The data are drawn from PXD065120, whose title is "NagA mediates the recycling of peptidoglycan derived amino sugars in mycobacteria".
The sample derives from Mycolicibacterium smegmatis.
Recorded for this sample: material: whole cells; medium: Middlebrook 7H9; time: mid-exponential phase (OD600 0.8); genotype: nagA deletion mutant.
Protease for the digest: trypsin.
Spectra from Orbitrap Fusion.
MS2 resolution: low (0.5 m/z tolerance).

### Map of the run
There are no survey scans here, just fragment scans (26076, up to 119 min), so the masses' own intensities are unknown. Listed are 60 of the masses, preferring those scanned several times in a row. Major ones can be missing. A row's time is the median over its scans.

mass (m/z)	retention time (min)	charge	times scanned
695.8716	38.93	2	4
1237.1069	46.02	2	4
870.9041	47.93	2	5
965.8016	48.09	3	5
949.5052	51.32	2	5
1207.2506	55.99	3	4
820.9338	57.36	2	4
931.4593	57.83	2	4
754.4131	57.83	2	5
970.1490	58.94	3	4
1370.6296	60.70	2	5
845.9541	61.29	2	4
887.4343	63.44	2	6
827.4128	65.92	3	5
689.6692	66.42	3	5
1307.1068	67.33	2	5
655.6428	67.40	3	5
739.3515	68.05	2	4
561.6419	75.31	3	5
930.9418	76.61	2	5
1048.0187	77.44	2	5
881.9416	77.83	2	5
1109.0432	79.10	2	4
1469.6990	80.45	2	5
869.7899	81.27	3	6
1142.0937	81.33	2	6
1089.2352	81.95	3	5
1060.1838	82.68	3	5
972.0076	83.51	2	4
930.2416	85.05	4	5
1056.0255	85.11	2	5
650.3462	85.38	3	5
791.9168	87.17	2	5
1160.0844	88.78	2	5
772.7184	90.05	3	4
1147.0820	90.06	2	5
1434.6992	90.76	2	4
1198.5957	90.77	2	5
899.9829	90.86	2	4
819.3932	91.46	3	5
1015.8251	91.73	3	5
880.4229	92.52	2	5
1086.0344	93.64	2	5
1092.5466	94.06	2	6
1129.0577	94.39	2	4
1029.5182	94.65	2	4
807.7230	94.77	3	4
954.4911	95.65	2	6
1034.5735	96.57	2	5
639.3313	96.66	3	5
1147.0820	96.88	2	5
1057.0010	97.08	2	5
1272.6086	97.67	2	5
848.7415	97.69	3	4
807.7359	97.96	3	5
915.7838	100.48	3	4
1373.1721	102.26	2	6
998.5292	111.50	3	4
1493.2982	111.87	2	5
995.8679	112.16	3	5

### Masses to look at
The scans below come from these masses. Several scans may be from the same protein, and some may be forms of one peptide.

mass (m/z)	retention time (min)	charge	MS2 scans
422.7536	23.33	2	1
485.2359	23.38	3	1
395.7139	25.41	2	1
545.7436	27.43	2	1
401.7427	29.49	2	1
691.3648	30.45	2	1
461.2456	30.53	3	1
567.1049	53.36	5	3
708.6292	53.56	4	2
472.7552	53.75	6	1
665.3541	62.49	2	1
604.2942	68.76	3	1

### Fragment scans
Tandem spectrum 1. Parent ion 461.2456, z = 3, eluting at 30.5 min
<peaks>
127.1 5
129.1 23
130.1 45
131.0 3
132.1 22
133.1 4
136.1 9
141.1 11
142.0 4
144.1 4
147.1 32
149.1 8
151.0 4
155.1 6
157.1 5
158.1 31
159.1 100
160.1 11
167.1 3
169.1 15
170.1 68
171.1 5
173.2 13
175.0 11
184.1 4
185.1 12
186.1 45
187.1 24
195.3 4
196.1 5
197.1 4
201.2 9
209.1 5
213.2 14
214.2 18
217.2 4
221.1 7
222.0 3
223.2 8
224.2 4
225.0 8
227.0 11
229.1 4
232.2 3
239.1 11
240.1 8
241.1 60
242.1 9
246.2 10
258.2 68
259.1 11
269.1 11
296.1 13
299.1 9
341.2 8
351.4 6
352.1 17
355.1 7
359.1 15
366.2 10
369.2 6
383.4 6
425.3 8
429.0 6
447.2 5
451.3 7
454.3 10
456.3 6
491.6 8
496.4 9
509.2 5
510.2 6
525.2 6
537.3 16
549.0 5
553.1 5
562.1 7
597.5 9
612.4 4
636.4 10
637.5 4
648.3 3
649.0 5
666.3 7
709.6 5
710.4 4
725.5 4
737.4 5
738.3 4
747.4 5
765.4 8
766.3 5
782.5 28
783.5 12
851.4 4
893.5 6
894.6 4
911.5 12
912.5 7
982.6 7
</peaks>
Best candidate: WVNAEGQTHLVK
Conf.: 0.99
Ion assignments: 147.1 y1, 246.2 y2, 359.1 y3, 496.4 y4, 597.5 y5, 725.5 y6, 782.5 y7, 911.5 y8, 456.3 y8++, 982.6 y9, 129.1 y1-H2O, 130.1 y1-NH3, 341.2 y3-H2O, 454.3 b4-NH3, 258.2 a2, 159.1 imm(W), 783.5 y7 M+1, 912.5 y8 M+1

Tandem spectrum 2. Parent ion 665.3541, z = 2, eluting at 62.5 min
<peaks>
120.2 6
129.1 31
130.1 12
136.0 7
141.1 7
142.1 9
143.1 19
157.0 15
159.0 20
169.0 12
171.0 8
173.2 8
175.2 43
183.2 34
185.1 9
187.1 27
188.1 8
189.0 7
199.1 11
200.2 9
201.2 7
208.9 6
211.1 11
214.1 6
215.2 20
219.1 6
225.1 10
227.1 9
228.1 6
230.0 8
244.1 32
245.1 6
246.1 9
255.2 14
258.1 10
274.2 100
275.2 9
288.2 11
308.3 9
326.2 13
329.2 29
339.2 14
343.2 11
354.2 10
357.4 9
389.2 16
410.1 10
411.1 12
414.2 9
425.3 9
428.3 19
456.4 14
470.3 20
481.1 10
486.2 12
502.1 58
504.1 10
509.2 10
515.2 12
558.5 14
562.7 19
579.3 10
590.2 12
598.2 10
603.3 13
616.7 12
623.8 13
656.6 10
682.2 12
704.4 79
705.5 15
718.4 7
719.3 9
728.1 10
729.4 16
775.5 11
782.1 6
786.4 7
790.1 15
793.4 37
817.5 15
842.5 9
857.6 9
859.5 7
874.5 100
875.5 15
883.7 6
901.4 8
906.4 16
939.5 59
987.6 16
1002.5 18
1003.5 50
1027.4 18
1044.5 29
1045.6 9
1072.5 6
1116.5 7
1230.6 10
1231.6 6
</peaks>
Best candidate: VGEGLGITVDDVR
Conf.: 0.99
Ion assignments: 175.2 y1, 274.2 y2, 389.2 y3, 504.1 y4, 603.3 y5, 704.4 y6, 817.5 y7, 874.5 y8, 987.6 y9, 1044.5 y10, 1230.6 y12, 157.0 b2, 343.2 b4, 456.4 b5, 129.1 a2, 258.1 a3, 428.3 a5, 656.6 parent-H2O++, 705.5 y6 M+1, 875.5 y8 M+1, 1045.6 y10 M+1, 1231.6 y12 M+1

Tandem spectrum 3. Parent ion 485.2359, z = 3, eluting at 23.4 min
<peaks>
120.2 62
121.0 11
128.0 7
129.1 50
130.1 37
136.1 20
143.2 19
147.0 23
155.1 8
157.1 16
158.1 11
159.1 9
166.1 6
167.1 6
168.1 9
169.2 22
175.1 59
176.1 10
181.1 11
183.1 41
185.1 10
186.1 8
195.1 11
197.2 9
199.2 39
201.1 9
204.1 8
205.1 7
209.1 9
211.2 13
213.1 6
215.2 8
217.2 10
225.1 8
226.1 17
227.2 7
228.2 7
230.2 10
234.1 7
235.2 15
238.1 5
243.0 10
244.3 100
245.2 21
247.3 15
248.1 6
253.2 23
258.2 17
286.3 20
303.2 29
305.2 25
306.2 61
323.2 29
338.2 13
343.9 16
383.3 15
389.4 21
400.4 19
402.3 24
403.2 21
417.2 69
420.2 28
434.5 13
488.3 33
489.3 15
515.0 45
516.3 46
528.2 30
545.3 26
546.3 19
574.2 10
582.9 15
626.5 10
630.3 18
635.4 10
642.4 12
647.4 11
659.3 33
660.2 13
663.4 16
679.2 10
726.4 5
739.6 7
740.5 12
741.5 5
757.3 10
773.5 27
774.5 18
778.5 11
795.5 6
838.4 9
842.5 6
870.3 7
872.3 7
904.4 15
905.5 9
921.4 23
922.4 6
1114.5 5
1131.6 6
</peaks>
Best candidate: QGHPIFDNQNQR
Conf.: 0.99
Ion assignments: 175.1 y1, 303.2 y2, 417.2 y3, 209.1 y3++, 545.3 y4, 659.3 y5, 921.4 y7, 1131.6 y9, 663.4 y11++, 323.2 b3, 420.2 b4, 795.5 b7, 157.1 y1-H2O, 528.2 y4-NH3, 757.3 y6-NH3, 904.4 y7-NH3, 1114.5 y9-NH3, 168.1 b2-H2O, 516.3 b5-NH3, 120.2 imm(F), 660.2 y5 M+1, 905.5 y7-NH3 M+1, 922.4 y7 M+1

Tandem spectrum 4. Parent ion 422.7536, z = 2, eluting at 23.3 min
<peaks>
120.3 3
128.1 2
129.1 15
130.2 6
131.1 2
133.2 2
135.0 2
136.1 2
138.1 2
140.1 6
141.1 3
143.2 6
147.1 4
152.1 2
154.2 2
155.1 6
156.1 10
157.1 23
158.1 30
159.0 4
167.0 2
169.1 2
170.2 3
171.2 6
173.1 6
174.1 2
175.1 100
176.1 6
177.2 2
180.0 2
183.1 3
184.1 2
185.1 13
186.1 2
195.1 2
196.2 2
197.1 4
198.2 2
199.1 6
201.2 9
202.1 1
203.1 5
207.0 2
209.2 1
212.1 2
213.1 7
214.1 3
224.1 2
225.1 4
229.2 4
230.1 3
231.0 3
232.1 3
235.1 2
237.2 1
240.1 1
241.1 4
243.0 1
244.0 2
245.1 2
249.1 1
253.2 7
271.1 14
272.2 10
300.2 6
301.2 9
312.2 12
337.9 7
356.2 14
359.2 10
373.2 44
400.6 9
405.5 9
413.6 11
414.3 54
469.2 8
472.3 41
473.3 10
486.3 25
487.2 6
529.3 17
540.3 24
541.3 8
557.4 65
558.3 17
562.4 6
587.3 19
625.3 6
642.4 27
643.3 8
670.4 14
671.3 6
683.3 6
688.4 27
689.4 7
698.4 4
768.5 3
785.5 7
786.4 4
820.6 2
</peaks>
Best candidate: RTDLAIR
Conf.: 0.99
Ion assignments: 175.1 y1, 359.2 y3, 472.3 y4, 587.3 y5, 688.4 y6, 373.2 b3, 486.3 b4, 557.4 b5, 670.4 b6, 157.1 y1-H2O, 158.1 y1-NH3, 241.1 b2-NH3, 356.2 b3-NH3, 469.2 b4-NH3, 540.3 b5-NH3, 129.1 a1, 529.3 a5, 642.4 a6, 413.6 parent-H2O++, 473.3 y4 M+1, 487.2 b4 M+1, 541.3 b5-NH3 M+1, 558.3 b5 M+1, 689.4 y6 M+1

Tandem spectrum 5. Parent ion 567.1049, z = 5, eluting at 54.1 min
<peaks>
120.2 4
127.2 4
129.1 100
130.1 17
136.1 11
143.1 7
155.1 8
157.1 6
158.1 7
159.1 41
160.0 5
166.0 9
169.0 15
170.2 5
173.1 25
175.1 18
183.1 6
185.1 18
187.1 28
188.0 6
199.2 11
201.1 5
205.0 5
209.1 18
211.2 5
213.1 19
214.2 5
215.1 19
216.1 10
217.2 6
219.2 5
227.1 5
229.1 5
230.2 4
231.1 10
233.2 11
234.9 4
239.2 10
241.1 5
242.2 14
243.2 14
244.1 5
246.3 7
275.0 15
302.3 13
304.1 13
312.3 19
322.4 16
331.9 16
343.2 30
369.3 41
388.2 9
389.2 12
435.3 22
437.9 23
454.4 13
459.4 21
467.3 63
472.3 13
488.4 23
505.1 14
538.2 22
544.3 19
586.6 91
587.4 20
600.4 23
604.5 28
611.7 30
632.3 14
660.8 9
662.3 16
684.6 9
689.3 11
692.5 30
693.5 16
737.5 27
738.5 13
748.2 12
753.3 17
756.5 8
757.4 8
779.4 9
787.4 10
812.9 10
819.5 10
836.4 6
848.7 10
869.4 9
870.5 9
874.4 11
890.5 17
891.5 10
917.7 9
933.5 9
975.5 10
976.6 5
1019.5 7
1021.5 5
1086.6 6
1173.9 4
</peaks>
Best candidate: DAIKFPDVIHALKPDPVTHHQEPAR
Conf.: 0.99
Ion assignments: 175.1 y1, 246.3 y2, 343.2 y3, 472.3 y4, 600.4 y5, 737.5 y6, 369.3 y6++, 874.4 y7, 437.9 y7++, 975.5 y8, 488.4 y8++, 586.6 y10++, 692.5 y12++, 756.5 y13++, 812.9 y14++, 848.7 y15++, 611.7 y16+++, 187.1 b2, 787.4 b7, 604.5 b11++, 660.8 b12++, 157.1 y1-H2O, 158.1 y1-NH3, 229.1 y2-NH3, 159.1 a2, 120.2 imm(F), 738.5 y6 M+1, 976.6 y8 M+1

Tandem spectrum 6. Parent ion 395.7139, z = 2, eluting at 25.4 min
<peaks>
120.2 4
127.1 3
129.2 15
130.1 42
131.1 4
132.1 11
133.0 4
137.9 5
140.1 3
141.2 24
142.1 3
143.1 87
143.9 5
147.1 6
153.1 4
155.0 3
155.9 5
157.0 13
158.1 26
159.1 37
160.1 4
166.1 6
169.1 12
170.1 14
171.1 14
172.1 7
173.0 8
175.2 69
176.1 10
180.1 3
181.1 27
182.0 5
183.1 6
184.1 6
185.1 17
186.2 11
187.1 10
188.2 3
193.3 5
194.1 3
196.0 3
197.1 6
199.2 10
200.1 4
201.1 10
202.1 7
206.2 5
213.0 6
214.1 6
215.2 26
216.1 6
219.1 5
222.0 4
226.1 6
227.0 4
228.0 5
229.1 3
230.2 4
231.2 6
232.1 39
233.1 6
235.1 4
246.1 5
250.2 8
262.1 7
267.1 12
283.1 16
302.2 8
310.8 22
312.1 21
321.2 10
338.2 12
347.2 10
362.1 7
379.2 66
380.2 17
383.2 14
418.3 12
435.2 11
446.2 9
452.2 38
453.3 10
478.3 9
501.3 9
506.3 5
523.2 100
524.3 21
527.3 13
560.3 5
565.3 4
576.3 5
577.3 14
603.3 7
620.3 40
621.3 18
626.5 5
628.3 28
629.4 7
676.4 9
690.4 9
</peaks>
Best candidate: GIPANYR
Conf.: 0.99
Ion assignments: 175.2 y1, 338.2 y2, 452.2 y3, 523.2 y4, 620.3 y5, 310.8 y5++, 157.0 y1-H2O, 158.1 y1-NH3, 506.3 y4-NH3, 153.1 b2-H2O, 250.2 b3-H2O, 143.1 a2, 321.2 b4-H2O or y2-NH3, 435.2 b5-H2O or y3-NH3, 524.3 y4 M+1, 621.3 y5 M+1

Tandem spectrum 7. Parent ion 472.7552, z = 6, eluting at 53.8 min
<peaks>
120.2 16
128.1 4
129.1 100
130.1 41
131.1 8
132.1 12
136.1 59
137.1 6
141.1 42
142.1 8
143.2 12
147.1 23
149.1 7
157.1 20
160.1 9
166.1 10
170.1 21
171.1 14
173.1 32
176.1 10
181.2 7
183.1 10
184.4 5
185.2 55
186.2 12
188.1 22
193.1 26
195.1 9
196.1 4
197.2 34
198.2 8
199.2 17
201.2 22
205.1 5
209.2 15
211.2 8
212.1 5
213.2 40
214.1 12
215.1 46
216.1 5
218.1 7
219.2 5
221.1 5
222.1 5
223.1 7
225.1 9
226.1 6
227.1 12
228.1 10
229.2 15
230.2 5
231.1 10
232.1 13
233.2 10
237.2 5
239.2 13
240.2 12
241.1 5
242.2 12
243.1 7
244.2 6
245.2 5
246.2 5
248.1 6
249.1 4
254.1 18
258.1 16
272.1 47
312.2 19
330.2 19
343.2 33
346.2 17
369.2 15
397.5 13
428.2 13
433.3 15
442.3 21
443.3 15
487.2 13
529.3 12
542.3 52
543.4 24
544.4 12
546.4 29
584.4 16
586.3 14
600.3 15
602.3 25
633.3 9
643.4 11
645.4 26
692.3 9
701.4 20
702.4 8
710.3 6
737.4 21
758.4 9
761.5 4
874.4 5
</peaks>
Same neutral mass as scan 5, in a different charge state and at about the same time. Shared peaks include that scan's y3, y5, y6, y7 and y12++.
Best candidate: DAIKFPDVIHALKPDPVTHHQEPAR
Conf.: 0.90
Ion assignments: 343.2 y3, 600.3 y5, 737.4 y6, 874.4 y7, 692.3 y12++, 542.3 y14+++, 428.2 b4, 215.1 b4++, 157.1 y1-H2O, 229.2 y2-NH3, 272.1 a3, 120.2 imm(F)

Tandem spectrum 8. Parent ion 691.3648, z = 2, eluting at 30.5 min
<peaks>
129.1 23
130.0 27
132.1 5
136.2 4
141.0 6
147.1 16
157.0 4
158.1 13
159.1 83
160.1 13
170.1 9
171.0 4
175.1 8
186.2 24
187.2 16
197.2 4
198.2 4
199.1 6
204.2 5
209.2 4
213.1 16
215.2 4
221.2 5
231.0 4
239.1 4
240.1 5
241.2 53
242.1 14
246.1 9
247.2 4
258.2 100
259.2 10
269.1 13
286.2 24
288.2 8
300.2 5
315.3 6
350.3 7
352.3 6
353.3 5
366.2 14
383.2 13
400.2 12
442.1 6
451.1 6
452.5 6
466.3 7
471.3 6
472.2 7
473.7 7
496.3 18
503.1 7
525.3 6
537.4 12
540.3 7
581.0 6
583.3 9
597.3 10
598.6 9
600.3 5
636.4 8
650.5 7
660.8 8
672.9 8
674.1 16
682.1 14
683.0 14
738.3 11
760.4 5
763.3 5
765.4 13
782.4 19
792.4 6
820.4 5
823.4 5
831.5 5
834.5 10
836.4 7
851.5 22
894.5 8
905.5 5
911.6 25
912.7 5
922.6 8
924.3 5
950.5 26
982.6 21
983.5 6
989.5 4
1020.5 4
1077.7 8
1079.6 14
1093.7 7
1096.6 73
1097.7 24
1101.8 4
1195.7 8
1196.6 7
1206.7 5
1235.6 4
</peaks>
Same neutral mass as scan 1, at another charge and at about the same time. Shared peaks include scan 1's y1, y2, y4, y5, y7, y8 and y9.
Best candidate: WVNAEGQTHLVK
Conf.: 0.99
Ion assignments: 147.1 y1, 246.1 y2, 496.3 y4, 597.3 y5, 782.4 y7, 911.6 y8, 982.6 y9, 1096.6 y10, 1195.7 y11, 598.6 y11++, 286.2 b2, 400.2 b3, 471.3 b4, 600.3 b5, 1235.6 b11, 129.1 y1-H2O, 130.0 y1-NH3, 765.4 y7-NH3, 894.5 y8-NH3, 1079.6 y10-NH3, 269.1 b2-NH3, 383.2 b3-NH3, 583.3 b5-NH3, 258.2 a2, 912.7 y8 M+1, 983.5 y9 M+1, 1097.7 y10 M+1, 1196.6 y11 M+1

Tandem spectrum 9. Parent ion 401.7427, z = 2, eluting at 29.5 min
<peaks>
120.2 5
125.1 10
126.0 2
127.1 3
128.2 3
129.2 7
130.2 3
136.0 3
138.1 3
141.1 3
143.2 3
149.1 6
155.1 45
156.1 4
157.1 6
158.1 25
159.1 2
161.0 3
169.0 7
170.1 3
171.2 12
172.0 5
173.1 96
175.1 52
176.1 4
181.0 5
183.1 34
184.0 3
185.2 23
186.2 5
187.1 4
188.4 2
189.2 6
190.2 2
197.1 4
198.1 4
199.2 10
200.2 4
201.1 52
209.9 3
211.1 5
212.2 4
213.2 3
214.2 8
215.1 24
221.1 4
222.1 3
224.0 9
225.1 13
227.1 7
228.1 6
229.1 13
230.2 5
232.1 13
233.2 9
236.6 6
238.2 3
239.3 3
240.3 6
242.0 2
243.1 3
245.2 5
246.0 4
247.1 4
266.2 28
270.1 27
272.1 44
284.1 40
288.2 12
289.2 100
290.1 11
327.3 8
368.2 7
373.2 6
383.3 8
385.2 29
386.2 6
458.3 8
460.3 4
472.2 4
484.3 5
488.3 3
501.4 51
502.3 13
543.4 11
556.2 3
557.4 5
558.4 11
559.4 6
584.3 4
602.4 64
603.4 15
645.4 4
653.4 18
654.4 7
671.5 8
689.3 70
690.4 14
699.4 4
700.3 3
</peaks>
Best candidate: LSTVIGGR
Conf.: 0.99
Ion assignments: 175.1 y1, 232.1 y2, 289.2 y3, 501.4 y5, 602.4 y6, 689.3 y7, 201.1 b2, 157.1 y1-H2O, 158.1 y1-NH3, 214.2 y2-H2O, 272.1 y3-NH3, 385.2 y4-NH3, 484.3 y5-NH3, 584.3 y6-H2O, 183.1 b2-H2O, 284.1 b3-H2O, 383.3 b4-H2O, 173.1 a2, 543.4 a6, 386.2 y4-NH3 M+1, 502.3 y5 M+1, 603.4 y6 M+1, 690.4 y7 M+1

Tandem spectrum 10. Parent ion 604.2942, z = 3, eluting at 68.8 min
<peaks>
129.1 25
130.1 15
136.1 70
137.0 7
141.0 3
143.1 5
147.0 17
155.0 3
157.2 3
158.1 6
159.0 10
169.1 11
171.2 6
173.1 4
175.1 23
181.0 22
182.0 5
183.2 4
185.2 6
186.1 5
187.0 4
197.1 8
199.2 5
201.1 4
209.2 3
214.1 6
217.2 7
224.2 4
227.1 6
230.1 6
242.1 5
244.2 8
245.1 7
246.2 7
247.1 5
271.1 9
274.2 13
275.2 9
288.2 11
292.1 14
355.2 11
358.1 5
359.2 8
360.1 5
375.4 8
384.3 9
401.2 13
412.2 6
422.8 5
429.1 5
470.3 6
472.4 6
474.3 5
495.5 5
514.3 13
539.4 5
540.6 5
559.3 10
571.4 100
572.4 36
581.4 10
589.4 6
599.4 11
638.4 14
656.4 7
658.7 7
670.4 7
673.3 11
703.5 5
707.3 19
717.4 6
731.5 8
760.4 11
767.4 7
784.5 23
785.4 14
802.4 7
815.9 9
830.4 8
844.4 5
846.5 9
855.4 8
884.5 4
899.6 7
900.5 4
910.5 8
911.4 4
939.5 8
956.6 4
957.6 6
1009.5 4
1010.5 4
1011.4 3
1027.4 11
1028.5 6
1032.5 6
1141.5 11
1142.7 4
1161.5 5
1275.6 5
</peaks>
Best candidate: YQLMDQWEKDDLVK
Conf.: 0.99
Ion assignments: 147.0 y1, 246.2 y2, 474.3 y4, 589.4 y5, 717.4 y6, 846.5 y7, 1032.5 y8, 1275.6 y10, 638.4 y10++, 760.4 y12++, 292.1 b2, 129.1 y1-H2O, 571.4 y5-H2O, 274.2 b2-H2O, 136.1 imm(Y), 159.0 imm(W), 572.4 y5-H2O M+1

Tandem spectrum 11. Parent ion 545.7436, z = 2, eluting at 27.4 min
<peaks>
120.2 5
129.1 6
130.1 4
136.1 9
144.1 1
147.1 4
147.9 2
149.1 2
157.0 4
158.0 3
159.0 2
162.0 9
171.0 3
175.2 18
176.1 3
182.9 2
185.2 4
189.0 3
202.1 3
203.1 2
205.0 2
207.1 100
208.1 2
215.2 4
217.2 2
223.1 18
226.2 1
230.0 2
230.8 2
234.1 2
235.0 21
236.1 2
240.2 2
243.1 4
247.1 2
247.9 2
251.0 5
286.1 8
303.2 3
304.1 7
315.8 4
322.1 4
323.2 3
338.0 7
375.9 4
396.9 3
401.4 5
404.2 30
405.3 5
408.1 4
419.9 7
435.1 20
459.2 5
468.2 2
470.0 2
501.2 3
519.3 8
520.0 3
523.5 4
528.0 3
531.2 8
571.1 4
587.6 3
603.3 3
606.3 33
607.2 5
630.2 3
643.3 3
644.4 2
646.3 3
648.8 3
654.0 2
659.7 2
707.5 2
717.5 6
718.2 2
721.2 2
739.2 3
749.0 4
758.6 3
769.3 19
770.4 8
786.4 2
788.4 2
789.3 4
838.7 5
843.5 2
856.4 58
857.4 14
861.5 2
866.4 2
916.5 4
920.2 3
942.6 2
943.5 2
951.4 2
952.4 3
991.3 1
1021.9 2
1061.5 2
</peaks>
Best candidate: SFSYSDTQR
Conf.: 0.99
Ion assignments: 175.2 y1, 303.2 y2, 404.2 y3, 519.3 y4, 606.3 y5, 769.3 y6, 856.4 y7, 235.0 b2, 322.1 b3, 916.5 b8, 286.1 y2-NH3, 501.2 y4-H2O, 304.1 b3-H2O, 207.1 a2, 120.2 imm(F), 136.1 imm(Y), 405.3 y3 M+1, 607.2 y5 M+1, 770.4 y6 M+1, 857.4 y7 M+1

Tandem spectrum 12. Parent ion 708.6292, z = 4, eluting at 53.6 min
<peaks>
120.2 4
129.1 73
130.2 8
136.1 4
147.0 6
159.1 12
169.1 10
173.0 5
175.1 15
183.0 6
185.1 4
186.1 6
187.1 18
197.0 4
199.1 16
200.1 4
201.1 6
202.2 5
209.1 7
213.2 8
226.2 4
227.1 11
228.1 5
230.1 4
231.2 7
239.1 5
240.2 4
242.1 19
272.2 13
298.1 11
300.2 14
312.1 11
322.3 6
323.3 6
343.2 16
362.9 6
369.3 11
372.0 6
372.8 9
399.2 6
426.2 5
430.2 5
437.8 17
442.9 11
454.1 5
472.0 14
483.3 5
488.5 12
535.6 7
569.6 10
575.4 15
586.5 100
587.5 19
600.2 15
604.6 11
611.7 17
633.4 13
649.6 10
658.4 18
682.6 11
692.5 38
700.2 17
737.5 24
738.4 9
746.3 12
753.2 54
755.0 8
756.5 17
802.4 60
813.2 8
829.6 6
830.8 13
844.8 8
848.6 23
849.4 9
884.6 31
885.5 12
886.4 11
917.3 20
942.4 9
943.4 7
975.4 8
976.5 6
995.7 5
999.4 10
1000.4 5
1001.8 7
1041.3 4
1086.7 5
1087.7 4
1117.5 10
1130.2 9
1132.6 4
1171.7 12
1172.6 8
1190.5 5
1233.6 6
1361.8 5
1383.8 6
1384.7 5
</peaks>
The same neutral mass as scan 7, in a different charge state and at about the same time. Shared peaks include that scan's y3, y5 and y12++.
Best candidate: DAIKFPDVIHALKPDPVTHHQEPAR
Conf.: 0.99
Ion assignments: 175.1 y1, 343.2 y3, 600.2 y5, 369.3 y6++, 437.8 y7++, 975.4 y8, 488.5 y8++, 1171.7 y10, 586.5 y10++, 1383.8 y12, 692.5 y12++, 756.5 y13++, 848.6 y15++, 917.3 y16++, 611.7 y16+++, 649.6 y17+++, 682.6 y18+++, 753.2 y20+++, 802.4 y21+++, 844.8 y22+++, 187.1 b2, 300.2 b3, 575.4 b5, 604.6 b11++, 169.1 b2-H2O, 1190.5 b11-NH3, 159.1 a2, 272.2 a3, 830.8 b22+++ or b15++, 120.2 imm(F), 1172.6 y10 M+1, 1384.7 y12 M+1

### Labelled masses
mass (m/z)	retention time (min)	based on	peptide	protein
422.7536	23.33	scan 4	RTDLAIR	catalase (I7GAC8)
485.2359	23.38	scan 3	QGHPIFDNQNQR	catalase (I7GAC8)
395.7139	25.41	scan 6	GIPANYR	catalase (I7GAC8)
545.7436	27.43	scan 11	SFSYSDTQR	catalase (I7GAC8)
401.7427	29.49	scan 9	LSTVIGGR	catalase (I7GAC8)
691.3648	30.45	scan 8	WVNAEGQTHLVK	catalase (I7GAC8)
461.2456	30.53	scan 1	WVNAEGQTHLVK	catalase (I7GAC8)
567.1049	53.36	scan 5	DAIKFPDVIHALKPDPVTHHQEPAR	catalase (I7GAC8)
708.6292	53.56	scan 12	DAIKFPDVIHALKPDPVTHHQEPAR	catalase (I7GAC8)
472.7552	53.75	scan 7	DAIKFPDVIHALKPDPVTHHQEPAR	catalase (I7GAC8)
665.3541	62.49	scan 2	VGEGLGITVDDVR	catalase (I7GAC8)
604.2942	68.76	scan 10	YQLMDQWEKDDLVK	catalase (I7GAC8)

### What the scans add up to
- Scans 1, 2, 3, 4, 5, 6, 7, 8, 9, 10, 11 and 12: 9 peptides of catalase (MSMEI_6071, I7GAC8). These scans cover residues 22-33, 102-116, 153-177, 200-206, 218-229, 351-359, 448-461 and 493-505 of its 553 residues.